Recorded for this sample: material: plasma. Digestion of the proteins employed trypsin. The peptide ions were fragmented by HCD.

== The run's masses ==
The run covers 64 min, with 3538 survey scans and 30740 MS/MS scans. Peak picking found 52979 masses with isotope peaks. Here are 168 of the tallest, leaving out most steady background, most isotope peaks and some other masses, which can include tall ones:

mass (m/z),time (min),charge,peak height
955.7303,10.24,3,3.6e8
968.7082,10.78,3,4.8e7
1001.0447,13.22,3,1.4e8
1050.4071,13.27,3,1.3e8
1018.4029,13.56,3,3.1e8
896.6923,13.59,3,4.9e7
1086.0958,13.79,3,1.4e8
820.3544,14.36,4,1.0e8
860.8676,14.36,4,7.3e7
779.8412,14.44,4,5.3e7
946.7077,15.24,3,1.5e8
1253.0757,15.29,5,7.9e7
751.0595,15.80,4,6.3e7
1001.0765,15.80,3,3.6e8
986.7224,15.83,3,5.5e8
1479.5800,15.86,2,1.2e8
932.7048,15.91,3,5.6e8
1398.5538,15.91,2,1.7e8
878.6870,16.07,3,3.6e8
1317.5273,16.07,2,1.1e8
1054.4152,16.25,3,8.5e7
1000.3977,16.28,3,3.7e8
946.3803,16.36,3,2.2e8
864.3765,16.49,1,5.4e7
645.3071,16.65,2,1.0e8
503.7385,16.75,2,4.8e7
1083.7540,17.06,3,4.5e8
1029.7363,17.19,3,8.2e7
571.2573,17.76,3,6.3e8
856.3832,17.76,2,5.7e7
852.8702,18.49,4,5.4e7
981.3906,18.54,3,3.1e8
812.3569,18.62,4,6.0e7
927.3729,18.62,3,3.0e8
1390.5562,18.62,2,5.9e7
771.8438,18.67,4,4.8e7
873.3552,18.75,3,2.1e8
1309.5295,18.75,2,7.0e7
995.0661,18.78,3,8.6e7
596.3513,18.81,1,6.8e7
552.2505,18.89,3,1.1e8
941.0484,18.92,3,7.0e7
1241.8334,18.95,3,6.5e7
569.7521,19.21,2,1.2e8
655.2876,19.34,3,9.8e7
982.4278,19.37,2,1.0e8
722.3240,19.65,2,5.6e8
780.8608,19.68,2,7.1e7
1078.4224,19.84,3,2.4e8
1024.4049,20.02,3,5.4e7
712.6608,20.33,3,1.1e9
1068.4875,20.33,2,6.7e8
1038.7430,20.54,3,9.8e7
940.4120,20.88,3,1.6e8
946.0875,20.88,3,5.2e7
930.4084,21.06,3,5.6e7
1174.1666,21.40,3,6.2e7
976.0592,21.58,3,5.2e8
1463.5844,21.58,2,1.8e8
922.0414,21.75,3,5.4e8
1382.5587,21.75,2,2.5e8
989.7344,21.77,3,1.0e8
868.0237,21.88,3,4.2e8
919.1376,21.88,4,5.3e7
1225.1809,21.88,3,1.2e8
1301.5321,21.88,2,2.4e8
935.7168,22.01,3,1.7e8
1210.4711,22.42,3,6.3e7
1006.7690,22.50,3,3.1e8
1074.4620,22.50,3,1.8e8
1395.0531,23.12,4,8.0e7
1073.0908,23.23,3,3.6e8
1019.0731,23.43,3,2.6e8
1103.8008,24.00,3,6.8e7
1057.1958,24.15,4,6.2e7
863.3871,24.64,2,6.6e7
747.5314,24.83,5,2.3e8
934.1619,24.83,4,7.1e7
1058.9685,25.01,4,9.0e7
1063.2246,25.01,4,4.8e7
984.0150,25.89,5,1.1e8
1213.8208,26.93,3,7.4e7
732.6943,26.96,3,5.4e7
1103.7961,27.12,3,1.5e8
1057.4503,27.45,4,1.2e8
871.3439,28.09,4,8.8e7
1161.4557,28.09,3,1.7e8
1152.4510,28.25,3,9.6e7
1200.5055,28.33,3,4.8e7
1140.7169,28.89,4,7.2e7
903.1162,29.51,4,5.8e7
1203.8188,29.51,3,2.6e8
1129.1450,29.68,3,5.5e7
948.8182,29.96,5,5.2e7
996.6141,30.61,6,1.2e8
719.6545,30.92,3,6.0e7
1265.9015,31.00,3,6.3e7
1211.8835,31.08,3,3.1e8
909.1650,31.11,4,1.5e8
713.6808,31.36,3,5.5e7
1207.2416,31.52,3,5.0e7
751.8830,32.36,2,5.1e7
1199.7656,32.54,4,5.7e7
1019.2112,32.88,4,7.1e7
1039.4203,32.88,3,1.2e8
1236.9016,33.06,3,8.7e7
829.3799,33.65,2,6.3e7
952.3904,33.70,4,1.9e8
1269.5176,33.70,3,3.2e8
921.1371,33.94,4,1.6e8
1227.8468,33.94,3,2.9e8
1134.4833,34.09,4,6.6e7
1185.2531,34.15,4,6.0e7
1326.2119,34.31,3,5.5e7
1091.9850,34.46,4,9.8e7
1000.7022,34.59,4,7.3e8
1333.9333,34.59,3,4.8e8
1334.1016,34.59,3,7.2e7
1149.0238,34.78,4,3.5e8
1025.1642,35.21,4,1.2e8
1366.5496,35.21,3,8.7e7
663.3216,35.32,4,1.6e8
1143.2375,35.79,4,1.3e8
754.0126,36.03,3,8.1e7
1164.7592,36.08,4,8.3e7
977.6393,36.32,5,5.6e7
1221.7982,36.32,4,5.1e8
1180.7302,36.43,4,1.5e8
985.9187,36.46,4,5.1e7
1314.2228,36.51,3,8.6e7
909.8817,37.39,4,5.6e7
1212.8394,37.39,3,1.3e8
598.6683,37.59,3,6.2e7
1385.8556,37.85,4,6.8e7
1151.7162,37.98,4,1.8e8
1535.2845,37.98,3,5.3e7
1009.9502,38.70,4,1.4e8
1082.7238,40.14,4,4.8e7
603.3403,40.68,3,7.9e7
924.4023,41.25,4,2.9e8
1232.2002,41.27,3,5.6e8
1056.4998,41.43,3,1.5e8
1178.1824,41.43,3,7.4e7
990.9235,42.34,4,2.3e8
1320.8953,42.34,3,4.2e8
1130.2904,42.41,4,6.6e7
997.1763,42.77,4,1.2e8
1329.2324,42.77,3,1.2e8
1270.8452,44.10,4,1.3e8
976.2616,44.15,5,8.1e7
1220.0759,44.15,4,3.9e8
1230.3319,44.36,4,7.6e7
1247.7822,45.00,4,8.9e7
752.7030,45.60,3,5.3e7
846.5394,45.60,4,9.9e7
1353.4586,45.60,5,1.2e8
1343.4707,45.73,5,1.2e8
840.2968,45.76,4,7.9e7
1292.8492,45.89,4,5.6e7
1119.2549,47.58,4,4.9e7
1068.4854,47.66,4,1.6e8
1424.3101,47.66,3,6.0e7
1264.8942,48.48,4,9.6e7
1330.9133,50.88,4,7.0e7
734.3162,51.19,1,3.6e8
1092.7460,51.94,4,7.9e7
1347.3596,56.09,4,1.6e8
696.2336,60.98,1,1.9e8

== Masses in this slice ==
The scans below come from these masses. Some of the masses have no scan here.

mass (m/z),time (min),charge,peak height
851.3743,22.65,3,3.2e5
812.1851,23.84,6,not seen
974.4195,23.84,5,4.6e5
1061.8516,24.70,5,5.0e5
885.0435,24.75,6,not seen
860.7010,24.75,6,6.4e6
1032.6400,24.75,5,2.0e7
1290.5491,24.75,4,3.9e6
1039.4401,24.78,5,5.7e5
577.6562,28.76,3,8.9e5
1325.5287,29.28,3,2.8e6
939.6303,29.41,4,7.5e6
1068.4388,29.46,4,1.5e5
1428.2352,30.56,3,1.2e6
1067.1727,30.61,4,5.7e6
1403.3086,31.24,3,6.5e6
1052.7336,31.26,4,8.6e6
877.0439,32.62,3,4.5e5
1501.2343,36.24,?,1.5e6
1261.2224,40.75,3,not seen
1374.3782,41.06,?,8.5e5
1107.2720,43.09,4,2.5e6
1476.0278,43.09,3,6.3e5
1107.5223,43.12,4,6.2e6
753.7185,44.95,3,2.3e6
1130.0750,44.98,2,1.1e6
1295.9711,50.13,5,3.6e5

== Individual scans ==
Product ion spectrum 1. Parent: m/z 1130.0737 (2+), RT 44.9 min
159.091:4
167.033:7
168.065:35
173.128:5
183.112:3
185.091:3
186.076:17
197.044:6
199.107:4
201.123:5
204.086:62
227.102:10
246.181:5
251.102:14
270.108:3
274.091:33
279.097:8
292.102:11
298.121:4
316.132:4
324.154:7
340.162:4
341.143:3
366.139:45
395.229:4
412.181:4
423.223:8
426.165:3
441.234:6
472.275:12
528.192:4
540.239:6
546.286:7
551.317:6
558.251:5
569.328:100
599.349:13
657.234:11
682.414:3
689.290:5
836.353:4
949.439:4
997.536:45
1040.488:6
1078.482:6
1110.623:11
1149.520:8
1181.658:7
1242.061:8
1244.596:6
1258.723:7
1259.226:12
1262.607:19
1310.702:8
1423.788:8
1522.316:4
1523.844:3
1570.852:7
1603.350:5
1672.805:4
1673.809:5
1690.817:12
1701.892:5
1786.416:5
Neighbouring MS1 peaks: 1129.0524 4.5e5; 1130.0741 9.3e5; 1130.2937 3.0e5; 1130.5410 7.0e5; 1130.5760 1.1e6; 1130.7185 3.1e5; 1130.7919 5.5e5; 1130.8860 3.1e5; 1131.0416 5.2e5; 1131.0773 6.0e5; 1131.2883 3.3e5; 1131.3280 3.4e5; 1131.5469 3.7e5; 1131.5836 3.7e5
What each peak is: y2 +VK = 246.181, y4 +PE = 472.275, y5 +P = 569.328, y6 +I = 682.414, y9 +PMS = 997.536, y10 +I = 1110.623, y11 +A = 1181.658, y12 +E = 1310.702, y13 +L = 1423.788, y14 +F = 1570.852, y15 +M = 1701.892, b7 = 558.251, b8 +M = 689.290, b9 +F = 836.353, b10 +L = 949.439, b11 +E = 1078.482, b12 +A = 1149.520, b13 +I = 1262.607, b17 = 1690.817, y5-H2O = 551.317, b3-H2O = 270.108, b4-H2O = 341.143, b5-H2O = 412.181, b7-H2O = 540.239, b13-H2O = 1244.596, b17-H2O = 1672.805, int SI-CO = 173.128, int SI-H2O = 183.112, int PE-CO = 199.107, int SI = 201.123, int PE = 227.102, int PMS-H2O = 298.121, int PMS = 316.132, int PPE = 324.154, int SIPP = 395.229, int PPEV = 423.223, b17-H2O isotope = 1673.809
Assignment: GTEAAGAMFLEAIPMSIPPEVK (high, 99%)

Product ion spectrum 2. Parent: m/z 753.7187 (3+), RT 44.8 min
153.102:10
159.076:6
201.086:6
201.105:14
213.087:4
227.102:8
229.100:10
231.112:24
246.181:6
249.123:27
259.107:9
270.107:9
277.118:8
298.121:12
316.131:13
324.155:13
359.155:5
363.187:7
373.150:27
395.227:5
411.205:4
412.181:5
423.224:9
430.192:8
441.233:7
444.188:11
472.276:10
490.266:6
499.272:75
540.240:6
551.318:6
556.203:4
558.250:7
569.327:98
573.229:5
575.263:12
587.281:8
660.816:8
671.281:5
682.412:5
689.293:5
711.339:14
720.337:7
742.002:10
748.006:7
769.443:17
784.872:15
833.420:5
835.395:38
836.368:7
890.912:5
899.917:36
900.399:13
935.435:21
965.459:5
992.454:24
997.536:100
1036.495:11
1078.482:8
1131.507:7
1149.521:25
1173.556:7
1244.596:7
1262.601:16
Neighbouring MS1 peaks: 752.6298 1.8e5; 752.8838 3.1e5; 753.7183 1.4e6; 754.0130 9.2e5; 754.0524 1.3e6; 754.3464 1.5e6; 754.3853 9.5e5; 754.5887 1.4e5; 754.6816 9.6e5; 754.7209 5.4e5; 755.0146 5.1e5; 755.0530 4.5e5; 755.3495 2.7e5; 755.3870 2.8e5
Same neutral mass as scan 1, in a different charge state and at about the same time. Recurring here: scan 1's b11, b12, b13, y2, y4, y5, y6 and y9.
What each peak is: y2 +VK = 246.181, y4 +PE = 472.276, y5 +P = 569.327, y6 +I = 682.412, y7 +S = 769.443, y9 +PM = 997.536, y9++ = 499.272, b2 +GT = 159.076, b4 +EA = 359.155, b5 +A = 430.192, b7 +GA = 558.250, b8 +M = 689.293, b11 +FLE = 1078.482, b12 +A = 1149.521, b13 +I = 1262.601, y5-H2O = 551.318, y9-H2O++ = 490.266, b3-H2O = 270.107, b5-H2O = 412.181, b7-H2O = 540.240, b8-H2O = 671.281, b12-H2O = 1131.507, b13-H2O = 1244.596, int EA = 201.086, int PM-CO = 201.105, int PE = 227.102, int PM = 229.100, int PMS-H2O = 298.121, int PMS = 316.131, int PPE = 324.155, int SIPP = 395.227, int PPEV = 423.224
Assignment: GTEAAGAMFLEAIPMSIPPEVK (high, 99%)
Probable second peptide in the scan: EFNAETFTFHADIC(+57.02)TLSEK, 3+, precursor 754.01. Ions: b2 = 277.118, y3 = 363.187, y8 = 965.459, y9 = 1036.495, y10 = 1173.556

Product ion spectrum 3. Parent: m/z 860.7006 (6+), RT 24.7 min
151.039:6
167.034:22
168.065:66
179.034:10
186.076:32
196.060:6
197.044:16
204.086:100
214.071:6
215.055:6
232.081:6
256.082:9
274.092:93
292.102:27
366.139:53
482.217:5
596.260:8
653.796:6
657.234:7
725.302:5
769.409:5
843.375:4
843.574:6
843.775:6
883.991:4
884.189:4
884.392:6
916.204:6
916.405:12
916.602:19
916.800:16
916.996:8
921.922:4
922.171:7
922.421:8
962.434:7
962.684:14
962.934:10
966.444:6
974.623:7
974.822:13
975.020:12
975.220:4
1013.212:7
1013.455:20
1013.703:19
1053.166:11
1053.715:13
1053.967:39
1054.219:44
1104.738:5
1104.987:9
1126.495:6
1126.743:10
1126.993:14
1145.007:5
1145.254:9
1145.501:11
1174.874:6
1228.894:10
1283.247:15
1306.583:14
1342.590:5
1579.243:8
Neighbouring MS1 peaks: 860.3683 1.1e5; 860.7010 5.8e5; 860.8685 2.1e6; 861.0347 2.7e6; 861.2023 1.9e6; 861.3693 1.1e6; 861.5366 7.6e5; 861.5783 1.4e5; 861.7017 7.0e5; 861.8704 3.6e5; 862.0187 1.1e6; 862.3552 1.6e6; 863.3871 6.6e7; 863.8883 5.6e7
What each peak is: y3 +FC(+57.02)R = 482.217, y4 +N = 596.260, y5 +E = 725.302, y7 +LQ = 966.444, y11 = 1306.583, y11++ = 653.796, b6 = 769.409, HexNAc-2H2O = 168.065, HexNAc-H2O = 186.076, HexNAc = 204.086, NeuAc-H2O = 274.092, NeuAc = 292.102, HexHexNAc = 366.139, HexHexNAcNeuAc = 657.234, Y4++++ = 921.922, Y5++++ = 962.434, Y1+++ = 1053.166, Y3+++ = 1174.874, Y4+++ = 1228.894, Y1++ = 1579.243, Y4++++ isotope = 922.171, Y4++++ 2nd isotope = 922.421, Y5++++ isotope = 962.684, Y5++++ 2nd isotope = 962.934
Assignment: SRYPHKPEINSTTHPGADLQENFC(+57.02)R plus an N-glycan of composition HexNAc4Hex5NeuAc2 (+2204.772 Da), site not determined (fairly high, 90%)

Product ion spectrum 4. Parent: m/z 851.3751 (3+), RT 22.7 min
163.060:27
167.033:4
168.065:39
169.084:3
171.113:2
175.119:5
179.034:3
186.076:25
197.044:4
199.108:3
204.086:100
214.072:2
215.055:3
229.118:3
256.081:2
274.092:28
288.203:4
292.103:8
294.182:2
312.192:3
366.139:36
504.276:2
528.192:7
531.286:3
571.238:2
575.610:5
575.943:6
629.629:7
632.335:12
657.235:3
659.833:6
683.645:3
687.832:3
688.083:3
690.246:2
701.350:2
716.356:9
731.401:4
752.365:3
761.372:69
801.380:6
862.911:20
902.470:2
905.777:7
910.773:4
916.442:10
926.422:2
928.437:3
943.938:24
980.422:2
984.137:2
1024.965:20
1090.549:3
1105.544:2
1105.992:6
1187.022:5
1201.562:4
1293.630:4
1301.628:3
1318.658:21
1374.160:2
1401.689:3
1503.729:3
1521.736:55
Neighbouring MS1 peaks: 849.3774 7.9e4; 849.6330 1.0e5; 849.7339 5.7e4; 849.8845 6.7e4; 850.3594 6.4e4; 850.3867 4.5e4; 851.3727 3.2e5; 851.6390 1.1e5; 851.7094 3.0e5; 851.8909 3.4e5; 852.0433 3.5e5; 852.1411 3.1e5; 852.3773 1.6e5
What each peak is: y1 +R = 175.119, y2 +L = 288.203, y4 +NE = 531.286, y5 +T = 632.335, y6 +V = 731.401, y8 +GN = 902.470, y10 +ST = 1090.549, y12 +ID = 1318.658, y12++ = 659.833, y12-NH3 = 1301.628
Assignment: DKIY(+79.97)M(+15.99)Y(+79.97)GGKIDSTGNVTNELR isolated at M+2 (fairly high, 90%)

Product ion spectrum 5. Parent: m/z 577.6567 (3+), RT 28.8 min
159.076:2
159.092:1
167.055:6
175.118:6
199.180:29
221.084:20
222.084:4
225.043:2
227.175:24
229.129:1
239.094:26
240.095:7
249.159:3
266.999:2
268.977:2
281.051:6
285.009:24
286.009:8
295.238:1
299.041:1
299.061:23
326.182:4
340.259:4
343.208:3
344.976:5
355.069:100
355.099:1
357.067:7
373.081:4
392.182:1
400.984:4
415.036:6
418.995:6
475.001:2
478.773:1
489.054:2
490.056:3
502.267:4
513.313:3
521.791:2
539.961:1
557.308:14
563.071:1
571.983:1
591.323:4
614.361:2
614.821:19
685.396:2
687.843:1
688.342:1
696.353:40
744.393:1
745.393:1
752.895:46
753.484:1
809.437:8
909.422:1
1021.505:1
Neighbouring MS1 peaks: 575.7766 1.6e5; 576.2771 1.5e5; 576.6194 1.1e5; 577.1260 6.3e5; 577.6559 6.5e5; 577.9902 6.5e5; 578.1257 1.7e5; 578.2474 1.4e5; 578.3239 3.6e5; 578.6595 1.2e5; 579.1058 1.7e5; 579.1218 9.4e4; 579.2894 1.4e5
What each peak is: y1 +R = 175.118, y3 +PA = 343.208, y5 +GI = 513.313, y6 +T = 614.361, y7 +A = 685.396, y10++ +SNR = 521.791, y11++ +A = 557.308, y12++ +D = 614.821, y13++ +Y = 696.353, y14++ +I = 752.895, y14+++ = 502.267, y15++ +L = 809.437, y15+++ = 539.961, b2 +LL = 227.175, b3 +I = 340.259, y2-NH3 = 229.129, y3-NH3 = 326.182, y13-NH3++ = 687.843, a2 = 199.180, prec-NH3+++ = 571.983, int AS = 159.076, int IYD = 392.182, y13-NH3++ isotope = 688.342
Assignment: LLIYDASNRATGIPAR (high, 99%)

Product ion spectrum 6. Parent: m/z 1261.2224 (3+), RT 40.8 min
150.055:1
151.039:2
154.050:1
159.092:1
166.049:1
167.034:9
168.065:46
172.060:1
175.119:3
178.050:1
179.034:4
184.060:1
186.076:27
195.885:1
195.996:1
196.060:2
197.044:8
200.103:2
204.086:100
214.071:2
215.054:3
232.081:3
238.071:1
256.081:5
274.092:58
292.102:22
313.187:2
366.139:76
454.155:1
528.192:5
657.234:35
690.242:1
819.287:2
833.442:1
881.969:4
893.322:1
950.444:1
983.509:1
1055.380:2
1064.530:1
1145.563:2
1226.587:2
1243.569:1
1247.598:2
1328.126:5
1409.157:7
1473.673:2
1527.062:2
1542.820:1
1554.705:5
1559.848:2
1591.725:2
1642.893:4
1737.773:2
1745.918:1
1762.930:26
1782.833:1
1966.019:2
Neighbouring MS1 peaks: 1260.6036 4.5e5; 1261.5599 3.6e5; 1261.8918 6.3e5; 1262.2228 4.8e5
What each peak is: y1 +R = 175.119, b2 +AQ = 200.103, b3 +L = 313.187, HexNAc-2H2O = 168.065, HexNAc-H2O = 186.076, HexNAc = 204.086, NeuAc-H2O = 274.092, NeuAc = 292.102, HexHexNAc = 366.139, Hex2HexNAc = 528.192, HexHexNAcNeuAc = 657.234, Y1++ = 881.969, Y2++ = 983.509, Y3++ = 1064.530, Y4++ = 1145.563, Y5++ = 1226.587, Y0 = 1559.848, Y1 = 1762.930, Y2 = 1966.019
Assignment: AQLLQGLGFNLTER carrying about 2222 Da of N-glycan of unsettled composition (fairly high, 90%)

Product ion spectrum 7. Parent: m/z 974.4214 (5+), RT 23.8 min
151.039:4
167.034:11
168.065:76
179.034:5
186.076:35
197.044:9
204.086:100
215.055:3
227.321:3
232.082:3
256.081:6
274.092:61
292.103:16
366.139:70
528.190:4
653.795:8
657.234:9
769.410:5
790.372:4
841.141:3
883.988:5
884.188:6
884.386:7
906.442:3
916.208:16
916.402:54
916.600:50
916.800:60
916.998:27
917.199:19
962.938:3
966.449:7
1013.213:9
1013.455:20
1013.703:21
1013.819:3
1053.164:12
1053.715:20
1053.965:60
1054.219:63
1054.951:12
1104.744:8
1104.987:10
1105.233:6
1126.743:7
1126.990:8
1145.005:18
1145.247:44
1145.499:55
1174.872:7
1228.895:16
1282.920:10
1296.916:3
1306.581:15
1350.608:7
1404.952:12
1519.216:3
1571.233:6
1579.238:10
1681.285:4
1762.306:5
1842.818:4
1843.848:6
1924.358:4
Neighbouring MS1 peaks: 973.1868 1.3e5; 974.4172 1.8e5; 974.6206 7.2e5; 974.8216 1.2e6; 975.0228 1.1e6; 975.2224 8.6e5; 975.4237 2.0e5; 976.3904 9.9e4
What each peak is: no assignments
Assignment: not identified

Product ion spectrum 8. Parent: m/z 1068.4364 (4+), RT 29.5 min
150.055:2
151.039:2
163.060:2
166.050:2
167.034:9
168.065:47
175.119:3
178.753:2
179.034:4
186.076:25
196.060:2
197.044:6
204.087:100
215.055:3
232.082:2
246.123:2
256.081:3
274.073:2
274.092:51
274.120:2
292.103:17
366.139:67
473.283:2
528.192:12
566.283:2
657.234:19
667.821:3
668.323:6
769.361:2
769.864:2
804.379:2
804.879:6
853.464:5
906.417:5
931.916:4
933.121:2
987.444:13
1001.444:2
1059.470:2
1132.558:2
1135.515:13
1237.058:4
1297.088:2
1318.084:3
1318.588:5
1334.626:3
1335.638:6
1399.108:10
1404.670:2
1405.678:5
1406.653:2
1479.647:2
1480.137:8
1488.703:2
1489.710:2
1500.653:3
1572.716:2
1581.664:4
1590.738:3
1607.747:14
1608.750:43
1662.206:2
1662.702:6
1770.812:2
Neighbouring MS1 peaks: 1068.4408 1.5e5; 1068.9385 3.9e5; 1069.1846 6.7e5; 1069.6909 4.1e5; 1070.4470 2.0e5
What each peak is: no assignments
Assignment: unknown

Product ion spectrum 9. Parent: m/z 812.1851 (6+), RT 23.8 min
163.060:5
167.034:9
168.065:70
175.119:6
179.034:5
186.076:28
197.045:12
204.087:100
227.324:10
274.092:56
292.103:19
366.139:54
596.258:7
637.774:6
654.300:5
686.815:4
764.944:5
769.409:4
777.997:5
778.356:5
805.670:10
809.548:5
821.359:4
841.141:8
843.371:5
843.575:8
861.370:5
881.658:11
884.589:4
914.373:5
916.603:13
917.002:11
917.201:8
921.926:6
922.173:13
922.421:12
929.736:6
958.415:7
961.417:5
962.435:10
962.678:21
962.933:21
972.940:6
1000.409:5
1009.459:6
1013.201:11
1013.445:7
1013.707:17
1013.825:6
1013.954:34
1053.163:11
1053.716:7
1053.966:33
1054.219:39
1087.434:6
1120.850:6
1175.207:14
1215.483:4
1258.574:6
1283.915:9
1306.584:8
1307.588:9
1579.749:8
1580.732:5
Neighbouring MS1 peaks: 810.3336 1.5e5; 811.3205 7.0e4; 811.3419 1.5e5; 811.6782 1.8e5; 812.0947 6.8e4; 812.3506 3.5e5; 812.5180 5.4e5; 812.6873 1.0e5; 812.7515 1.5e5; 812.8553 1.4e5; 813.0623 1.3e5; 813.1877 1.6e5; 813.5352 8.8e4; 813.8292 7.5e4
What each peak is: no assignments
Assignment: none found

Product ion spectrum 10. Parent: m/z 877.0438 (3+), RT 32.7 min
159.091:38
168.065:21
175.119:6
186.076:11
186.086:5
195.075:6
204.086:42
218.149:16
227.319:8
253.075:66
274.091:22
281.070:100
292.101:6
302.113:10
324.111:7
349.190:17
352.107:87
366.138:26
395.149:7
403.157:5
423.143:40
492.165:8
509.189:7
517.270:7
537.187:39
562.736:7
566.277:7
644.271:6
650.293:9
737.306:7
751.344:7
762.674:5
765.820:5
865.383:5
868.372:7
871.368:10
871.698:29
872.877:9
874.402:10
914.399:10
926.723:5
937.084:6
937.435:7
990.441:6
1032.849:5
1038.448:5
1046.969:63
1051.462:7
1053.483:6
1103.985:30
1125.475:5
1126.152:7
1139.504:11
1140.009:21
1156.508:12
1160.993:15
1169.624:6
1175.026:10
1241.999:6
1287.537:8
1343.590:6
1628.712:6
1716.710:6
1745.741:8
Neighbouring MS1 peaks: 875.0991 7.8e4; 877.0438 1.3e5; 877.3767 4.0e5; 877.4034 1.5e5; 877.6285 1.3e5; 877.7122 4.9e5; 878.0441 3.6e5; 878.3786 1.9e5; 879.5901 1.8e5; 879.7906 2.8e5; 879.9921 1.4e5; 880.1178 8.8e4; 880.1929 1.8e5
What each peak is: y2 +AK = 218.149, y3 +M = 349.190, y5 +WD = 650.293, y6 +T = 751.344, y7 +Y = 914.399, y10 +GGQ = 1156.508, y17++ = 1046.969, y18++ +N = 1103.985, y19++ +A = 1139.504, y20++ +A = 1175.026, b2 +C(+39.99)H = 281.070, b3 +A = 352.107, b4 +A = 423.143, b5 +N = 537.187, b8++ +PNG = 403.157, b10++ +RY = 562.736, b11 +Y = 1287.537, b11++ = 644.271, b12++ +W = 737.306, b13++ +G = 765.820, b21++ = 1241.999, y17-NH3++ = 1038.448, a2 = 253.075, a3 = 324.111, a4 = 395.149, a5 = 509.189, prec-NH3+++ = 871.368, int AN = 186.086, int WD = 302.113, imm W = 159.091, prec-NH3+++ isotope = 871.698, y19++ isotope = 1140.009
Assignment: C(+39.99)HAANPNGRYYWGGQYTWDMAK (medium, 75%)

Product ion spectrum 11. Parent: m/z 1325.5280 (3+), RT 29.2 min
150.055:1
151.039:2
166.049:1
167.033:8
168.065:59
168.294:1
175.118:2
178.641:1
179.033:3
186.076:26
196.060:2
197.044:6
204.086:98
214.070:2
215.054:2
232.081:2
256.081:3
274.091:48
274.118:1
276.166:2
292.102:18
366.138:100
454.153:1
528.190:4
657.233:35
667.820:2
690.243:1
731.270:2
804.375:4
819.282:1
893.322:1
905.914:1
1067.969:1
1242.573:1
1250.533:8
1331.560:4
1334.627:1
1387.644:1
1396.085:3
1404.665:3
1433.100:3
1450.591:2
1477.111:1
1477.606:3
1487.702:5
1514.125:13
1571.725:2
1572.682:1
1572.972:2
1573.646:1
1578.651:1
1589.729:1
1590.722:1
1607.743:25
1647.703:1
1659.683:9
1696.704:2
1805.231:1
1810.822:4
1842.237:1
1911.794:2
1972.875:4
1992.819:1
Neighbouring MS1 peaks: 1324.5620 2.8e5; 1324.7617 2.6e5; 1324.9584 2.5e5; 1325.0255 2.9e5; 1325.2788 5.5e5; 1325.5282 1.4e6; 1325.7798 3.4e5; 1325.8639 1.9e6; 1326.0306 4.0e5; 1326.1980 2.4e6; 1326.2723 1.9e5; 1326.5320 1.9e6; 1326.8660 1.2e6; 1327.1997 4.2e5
What each peak is: no assignments
Assignment: unidentified

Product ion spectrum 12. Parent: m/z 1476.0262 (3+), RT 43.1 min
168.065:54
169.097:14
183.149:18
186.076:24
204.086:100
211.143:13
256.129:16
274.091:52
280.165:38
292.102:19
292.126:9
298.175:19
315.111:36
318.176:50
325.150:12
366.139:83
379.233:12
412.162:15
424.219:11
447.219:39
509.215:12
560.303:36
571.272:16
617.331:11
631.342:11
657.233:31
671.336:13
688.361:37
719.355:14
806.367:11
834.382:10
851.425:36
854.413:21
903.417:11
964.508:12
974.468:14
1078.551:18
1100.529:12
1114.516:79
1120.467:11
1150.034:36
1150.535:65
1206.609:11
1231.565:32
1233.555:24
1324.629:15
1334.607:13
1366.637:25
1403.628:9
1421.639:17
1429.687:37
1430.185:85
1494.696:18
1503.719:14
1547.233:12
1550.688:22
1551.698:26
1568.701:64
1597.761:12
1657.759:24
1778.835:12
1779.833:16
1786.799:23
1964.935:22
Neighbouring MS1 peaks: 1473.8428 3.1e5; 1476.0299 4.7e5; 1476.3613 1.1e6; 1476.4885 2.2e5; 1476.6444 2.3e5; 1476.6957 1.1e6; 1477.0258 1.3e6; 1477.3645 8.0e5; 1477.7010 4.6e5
What each peak is: y3 +GNK = 318.176, y4 +E = 447.219, y5 +L = 560.303, y6 +Q = 688.361, y7 +Y = 851.425, y8 +L = 964.508, y9 +N = 1078.551, y10 +Q = 1206.609, y11 +C(+57.02) = 1366.637, y12 +Q = 1494.696, y13 +Y = 1657.759, y14 +E = 1786.799, y19++ = 1114.516, y20++ +A = 1150.034, y21++ +Y = 1231.565, y25++ = 1429.687, b3 +C(+57.02)GP = 315.111, b4 +P = 412.162, b5 +P = 509.215, b7 +PI = 719.355, b8 +D = 834.382, b11 +NGD = 1120.467, b12 +I = 1233.555, b13 +T = 1334.607, b14 +S = 1421.639, b15 +F = 1568.701, b17 +PL = 1778.835, b19 +SV = 1964.935, y6-NH3 = 671.336, b14-H2O = 1403.628, b15-H2O = 1550.688, int AP = 169.097, int PI-CO = 183.149, int PI = 211.143, int PAS = 256.129, int PLS-H2O = 280.165, int YQ = 292.126, int PLS = 298.175, int PASSVE = 571.272, int PPPPID = 617.331, int PLSVYA = 631.342, y20++ isotope = 1150.535, y25++ isotope = 1430.185, b15-H2O isotope = 1551.698, b17 isotope = 1779.833
Assignment: C(+57.02)GPPPPIDNGDITSFPLSVYAPASSVEYQC(+57.02)QNLYQLEGNK (high, 99%)

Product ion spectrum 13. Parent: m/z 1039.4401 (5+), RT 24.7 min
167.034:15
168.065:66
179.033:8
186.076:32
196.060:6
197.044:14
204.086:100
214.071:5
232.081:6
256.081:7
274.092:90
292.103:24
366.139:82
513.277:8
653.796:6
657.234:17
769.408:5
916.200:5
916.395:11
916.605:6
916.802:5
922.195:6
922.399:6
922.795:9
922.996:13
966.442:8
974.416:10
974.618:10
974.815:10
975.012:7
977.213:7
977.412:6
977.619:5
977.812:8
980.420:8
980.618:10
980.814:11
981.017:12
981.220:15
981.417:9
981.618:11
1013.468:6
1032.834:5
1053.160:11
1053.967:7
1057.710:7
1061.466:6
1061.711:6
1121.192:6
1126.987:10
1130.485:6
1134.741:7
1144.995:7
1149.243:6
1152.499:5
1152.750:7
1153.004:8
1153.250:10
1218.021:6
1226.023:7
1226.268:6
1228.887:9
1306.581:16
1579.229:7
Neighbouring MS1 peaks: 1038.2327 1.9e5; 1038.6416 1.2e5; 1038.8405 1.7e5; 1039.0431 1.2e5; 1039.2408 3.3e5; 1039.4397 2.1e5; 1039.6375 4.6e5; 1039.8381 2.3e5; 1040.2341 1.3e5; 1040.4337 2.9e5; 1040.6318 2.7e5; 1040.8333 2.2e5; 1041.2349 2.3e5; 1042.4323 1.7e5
What each peak is: no assignments
Assignment: no reliable match

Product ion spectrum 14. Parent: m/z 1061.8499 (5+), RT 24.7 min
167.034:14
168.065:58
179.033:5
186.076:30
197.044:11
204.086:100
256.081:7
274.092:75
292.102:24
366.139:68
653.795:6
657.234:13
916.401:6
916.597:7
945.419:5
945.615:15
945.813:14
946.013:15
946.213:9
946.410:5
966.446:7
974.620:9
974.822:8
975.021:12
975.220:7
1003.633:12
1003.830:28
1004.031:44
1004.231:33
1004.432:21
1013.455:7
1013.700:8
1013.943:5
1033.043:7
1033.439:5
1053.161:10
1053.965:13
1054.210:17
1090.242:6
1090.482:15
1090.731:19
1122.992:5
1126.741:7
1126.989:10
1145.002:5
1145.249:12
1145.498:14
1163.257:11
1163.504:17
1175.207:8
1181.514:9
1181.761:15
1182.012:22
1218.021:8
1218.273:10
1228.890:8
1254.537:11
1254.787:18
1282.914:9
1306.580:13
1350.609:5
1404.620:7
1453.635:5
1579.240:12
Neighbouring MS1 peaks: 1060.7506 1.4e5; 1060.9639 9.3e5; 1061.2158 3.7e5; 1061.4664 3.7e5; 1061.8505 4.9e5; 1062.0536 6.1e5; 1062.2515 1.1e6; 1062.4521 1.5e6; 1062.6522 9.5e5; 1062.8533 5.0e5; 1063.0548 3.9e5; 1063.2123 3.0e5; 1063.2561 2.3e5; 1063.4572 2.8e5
What each peak is: no assignments
Assignment: no confident match

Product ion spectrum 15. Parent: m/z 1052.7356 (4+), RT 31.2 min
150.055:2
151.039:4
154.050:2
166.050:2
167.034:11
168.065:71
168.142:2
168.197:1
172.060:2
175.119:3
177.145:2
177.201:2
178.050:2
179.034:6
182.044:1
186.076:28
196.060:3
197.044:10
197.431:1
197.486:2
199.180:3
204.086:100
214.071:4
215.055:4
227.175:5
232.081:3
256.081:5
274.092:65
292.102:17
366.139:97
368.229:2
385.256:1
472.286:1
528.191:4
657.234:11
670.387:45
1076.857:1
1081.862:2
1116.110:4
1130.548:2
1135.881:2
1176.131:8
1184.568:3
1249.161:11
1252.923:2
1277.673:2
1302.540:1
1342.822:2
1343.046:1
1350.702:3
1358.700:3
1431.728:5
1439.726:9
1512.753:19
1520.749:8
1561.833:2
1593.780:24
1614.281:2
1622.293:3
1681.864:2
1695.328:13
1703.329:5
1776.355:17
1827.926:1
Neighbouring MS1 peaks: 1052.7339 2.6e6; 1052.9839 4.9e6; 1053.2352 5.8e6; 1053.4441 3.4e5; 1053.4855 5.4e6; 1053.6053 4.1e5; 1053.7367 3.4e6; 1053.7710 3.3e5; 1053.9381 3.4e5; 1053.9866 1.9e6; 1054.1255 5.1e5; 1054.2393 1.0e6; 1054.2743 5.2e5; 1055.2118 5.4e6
What each peak is: y1 +R = 175.119, y3 +PL = 385.256, y4 +S = 472.286, y6 +PT = 670.387, b2 +II = 227.175, y3-NH3 = 368.229, a2 = 199.180, HexNAc-2H2O = 168.065, HexNAc-H2O = 186.076, HexNAc = 204.086, NeuAc-H2O = 274.092, NeuAc = 292.102, HexHexNAc = 366.139, Hex2HexNAc = 528.191, HexHexNAcNeuAc = 657.234, Y1++ = 1176.131, Y1+Fuc++ = 1249.161, Y2++ = 1277.673, Y2+Fuc++ = 1350.702, Y3++ = 1358.700, Y4++ = 1439.726, Y5++ = 1520.749
Assignment: IIVPLNNREN(+2059.73)ISDPTSPLR (fairly high, 90%)

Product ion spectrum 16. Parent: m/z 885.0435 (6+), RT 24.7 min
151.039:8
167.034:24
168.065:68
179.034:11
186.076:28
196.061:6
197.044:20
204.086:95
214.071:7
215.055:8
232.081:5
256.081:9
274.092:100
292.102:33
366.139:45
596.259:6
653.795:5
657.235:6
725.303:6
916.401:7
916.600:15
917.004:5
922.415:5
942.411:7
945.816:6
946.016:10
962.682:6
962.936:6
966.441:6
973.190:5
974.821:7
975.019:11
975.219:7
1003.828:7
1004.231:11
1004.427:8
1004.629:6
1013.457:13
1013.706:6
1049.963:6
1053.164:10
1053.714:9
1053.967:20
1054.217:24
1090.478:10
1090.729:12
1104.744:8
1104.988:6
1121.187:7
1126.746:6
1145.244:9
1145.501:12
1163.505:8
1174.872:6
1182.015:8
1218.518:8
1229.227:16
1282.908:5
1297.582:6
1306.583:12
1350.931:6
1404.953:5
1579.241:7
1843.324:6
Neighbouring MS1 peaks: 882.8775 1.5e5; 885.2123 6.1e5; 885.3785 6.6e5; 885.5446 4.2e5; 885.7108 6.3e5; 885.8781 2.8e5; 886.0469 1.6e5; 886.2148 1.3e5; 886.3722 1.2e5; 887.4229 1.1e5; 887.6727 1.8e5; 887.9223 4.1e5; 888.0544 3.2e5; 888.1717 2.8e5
What each peak is: no assignments
Assignment: unidentified

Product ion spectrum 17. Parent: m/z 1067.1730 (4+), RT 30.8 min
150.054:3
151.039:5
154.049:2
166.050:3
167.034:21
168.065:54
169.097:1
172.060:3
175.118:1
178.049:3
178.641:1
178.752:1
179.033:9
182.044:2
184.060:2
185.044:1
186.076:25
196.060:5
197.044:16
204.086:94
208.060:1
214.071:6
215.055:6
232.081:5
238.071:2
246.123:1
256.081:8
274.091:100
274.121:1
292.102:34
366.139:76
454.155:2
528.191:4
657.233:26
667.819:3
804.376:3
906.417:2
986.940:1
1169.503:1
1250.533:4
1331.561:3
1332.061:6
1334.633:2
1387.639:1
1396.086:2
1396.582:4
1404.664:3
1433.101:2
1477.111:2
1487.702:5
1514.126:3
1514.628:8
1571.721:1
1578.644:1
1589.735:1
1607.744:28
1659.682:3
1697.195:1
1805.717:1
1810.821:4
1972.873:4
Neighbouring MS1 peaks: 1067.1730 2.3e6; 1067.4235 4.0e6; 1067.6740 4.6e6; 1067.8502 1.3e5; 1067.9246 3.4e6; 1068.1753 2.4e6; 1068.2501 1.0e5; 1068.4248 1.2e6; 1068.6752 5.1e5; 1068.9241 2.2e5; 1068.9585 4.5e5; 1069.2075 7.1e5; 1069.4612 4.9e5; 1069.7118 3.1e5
What each peak is: no assignments
Assignment: no confident match

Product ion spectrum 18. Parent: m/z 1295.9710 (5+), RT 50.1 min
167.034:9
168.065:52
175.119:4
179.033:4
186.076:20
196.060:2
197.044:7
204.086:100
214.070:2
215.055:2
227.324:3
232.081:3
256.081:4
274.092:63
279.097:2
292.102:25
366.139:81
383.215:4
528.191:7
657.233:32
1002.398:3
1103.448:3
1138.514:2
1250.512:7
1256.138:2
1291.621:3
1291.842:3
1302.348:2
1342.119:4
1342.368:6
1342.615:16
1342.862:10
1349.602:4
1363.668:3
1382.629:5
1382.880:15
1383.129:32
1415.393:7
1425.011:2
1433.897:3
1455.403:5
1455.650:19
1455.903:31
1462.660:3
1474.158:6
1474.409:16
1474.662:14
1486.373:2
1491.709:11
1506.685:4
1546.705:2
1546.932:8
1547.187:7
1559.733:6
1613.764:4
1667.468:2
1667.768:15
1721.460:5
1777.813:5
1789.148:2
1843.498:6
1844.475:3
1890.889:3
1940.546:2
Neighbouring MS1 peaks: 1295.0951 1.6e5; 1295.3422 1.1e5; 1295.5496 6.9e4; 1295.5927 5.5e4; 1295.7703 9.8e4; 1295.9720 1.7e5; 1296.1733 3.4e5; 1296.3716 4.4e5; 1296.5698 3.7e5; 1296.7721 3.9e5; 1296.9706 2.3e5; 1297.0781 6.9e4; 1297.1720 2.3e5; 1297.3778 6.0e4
What each peak is: y1 +R = 175.119, y3 +AH = 383.215, y8 = 1002.398, y9 +T = 1103.448, y10 +F = 1250.512, y11 +V = 1349.602, y12 +L = 1462.660, y15 +SDI = 1777.813, y16 +L = 1890.889, y24++ = 1363.668, HexNAc-2H2O = 168.065, HexNAc-H2O = 186.076, HexNAc = 204.086, NeuAc-H2O = 274.092, NeuAc = 292.102, HexHexNAc = 366.139, Hex2HexNAc = 528.191, HexHexNAcNeuAc = 657.233, Y1+++ = 1491.709, Y4+++ = 1667.468, Y5+++ = 1721.460
Assignment: FGHSAVLHN(+2204.77)STMYVFGGFNSLLLSDILVFTSEQC(+57.02)DAHR isolated at M+1 (fairly high, 90%)

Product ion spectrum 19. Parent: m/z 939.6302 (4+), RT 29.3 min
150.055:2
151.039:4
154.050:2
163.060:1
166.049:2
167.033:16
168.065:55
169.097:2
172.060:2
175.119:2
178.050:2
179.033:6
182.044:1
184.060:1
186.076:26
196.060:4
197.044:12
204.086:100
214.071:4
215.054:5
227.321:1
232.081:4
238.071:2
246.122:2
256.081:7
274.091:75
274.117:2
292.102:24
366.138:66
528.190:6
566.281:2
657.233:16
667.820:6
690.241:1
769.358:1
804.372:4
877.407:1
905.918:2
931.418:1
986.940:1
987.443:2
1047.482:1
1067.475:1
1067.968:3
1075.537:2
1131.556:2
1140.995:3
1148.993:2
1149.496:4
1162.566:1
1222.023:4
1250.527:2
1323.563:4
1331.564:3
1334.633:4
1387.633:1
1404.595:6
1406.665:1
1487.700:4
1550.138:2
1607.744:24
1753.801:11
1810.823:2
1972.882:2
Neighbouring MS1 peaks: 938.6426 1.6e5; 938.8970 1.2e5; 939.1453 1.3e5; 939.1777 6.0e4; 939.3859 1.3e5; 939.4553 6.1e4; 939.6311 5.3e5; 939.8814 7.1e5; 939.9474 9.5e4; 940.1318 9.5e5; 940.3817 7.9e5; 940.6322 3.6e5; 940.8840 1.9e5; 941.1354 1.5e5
What each peak is: no assignments
Assignment: unknown

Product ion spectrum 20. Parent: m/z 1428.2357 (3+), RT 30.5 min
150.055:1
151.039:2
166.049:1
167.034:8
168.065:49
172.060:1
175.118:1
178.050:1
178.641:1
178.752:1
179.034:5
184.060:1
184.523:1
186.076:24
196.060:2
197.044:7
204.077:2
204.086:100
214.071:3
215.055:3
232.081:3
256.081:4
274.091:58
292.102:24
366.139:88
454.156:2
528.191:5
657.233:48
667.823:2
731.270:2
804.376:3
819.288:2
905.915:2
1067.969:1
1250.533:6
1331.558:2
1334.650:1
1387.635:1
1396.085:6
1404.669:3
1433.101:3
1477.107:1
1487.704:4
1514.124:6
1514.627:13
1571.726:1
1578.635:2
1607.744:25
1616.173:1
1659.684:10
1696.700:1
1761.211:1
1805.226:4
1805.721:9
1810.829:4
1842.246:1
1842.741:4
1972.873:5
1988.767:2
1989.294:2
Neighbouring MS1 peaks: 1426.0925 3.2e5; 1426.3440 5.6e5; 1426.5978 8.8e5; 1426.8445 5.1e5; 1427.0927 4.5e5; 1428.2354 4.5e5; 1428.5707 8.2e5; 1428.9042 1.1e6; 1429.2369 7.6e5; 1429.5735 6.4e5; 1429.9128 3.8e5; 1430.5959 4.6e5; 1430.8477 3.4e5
What each peak is: no assignments
Assignment: no confident match

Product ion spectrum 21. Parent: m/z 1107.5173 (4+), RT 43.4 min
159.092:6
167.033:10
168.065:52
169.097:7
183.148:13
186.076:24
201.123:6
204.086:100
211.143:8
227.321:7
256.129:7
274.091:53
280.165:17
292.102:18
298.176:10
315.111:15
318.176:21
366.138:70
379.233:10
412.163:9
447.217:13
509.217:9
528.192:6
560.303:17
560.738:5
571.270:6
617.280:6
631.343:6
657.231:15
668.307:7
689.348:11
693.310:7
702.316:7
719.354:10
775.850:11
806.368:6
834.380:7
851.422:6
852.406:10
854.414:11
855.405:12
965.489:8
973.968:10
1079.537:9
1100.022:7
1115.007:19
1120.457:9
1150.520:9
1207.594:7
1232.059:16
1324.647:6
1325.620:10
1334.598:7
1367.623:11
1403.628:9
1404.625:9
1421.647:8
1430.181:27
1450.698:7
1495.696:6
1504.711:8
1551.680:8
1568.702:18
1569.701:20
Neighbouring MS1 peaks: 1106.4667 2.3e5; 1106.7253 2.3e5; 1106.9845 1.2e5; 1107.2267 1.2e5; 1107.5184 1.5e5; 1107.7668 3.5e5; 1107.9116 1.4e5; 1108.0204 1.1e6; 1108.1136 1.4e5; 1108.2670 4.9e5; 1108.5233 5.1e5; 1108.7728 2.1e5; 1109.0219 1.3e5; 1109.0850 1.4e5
Against scan 12, this peptide measures about 0.98 Da heavier. Shared peaks include that scan's b8, b11, b13, b14, b15, y3, y4 and y5. Shifted by that mass: that scan's y6 to 689.348, y7 to 852.406, y8 to 965.489, y9 to 1079.537, y10 to 1207.594.
What each peak is: y3 +GNK = 318.176, y4 +E = 447.217, y5 +L = 560.303, y6 +Q(+0.98) = 689.348, y7 +Y = 852.406, y8 +L = 965.489, y9 +N = 1079.537, y10 +Q = 1207.594, y11 +C(+57.02) = 1367.623, y12 +Q = 1495.696, y19++ = 1115.007, y20++ +A = 1150.520, y21++ +Y = 1232.059, y25++ = 1430.181, b3 +C(+57.02)GP = 315.111, b4 +P = 412.163, b5 +P = 509.217, b7 +PI = 719.354, b8 +D = 834.380, b11 +NGD = 1120.457, b13 +IT = 1334.598, b14 +S = 1421.647, b15 +F = 1568.702, b14-H2O = 1403.628, b15-NH3 = 1551.680, int PAS = 256.129, int PLS-H2O = 280.165, int PLS = 298.176, int PASSVE = 571.270, int PLSVYA = 631.343, b14-H2O isotope = 1404.625, b15 isotope = 1569.701
Assignment: C(+57.02)GPPPPIDNGDITSFPLSVYAPASSVEYQC(+57.02)QNLYQ(+0.98)LEGNK (fairly high, 95%)

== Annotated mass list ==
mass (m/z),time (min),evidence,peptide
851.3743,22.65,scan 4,DKIY(+79.97)M(+15.99)Y(+79.97)GGKIDSTGNVTNELR isolated at M+2
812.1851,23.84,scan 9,no label
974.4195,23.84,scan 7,no label
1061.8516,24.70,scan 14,no label
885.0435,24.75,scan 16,no label
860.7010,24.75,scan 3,"SRYPHKPEINSTTHPGADLQENFC(+57.02)R, carrying an N-glycan of composition HexNAc4Hex5NeuAc2 (+2204.772 Da) at an undetermined site"
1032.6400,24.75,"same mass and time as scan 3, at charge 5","SRYPHKPEINSTTHPGADLQENFC(+57.02)R and an N-glycan of composition HexNAc4Hex5NeuAc2 (+2204.772 Da), position not fixed by the fragments"
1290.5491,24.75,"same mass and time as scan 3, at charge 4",SRYPHKPEINSTTHPGADLQENFC(+57.02)R + an N-glycan of composition HexNAc4Hex5NeuAc2 (+2204.772 Da) (site open)
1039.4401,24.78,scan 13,no label
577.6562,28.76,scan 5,LLIYDASNRATGIPAR
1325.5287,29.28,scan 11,no label
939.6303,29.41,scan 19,no label
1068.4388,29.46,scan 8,no label
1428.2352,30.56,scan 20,no label
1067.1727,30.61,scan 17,no label
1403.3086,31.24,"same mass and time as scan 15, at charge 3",IIVPLNNREN(+2059.73)ISDPTSPLR
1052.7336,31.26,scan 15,IIVPLNNREN(+2059.73)ISDPTSPLR
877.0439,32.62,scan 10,C(+39.99)HAANPNGRYYWGGQYTWDMAK (uncertain)
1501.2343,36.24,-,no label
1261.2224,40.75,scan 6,AQLLQGLGFNLTER plus an N-glycan near 2222 Da; its composition is open
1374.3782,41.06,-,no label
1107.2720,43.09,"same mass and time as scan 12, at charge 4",C(+57.02)GPPPPIDNGDITSFPLSVYAPASSVEYQC(+57.02)QNLYQLEGNK
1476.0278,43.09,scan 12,C(+57.02)GPPPPIDNGDITSFPLSVYAPASSVEYQC(+57.02)QNLYQLEGNK
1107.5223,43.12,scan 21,C(+57.02)GPPPPIDNGDITSFPLSVYAPASSVEYQC(+57.02)QNLYQ(+0.98)LEGNK
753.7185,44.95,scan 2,GTEAAGAMFLEAIPMSIPPEVK
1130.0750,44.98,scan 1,GTEAAGAMFLEAIPMSIPPEVK
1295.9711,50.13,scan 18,FGHSAVLHN(+2204.77)STMYVFGGFNSLLLSDILVFTSEQC(+57.02)DAHR isolated at M+1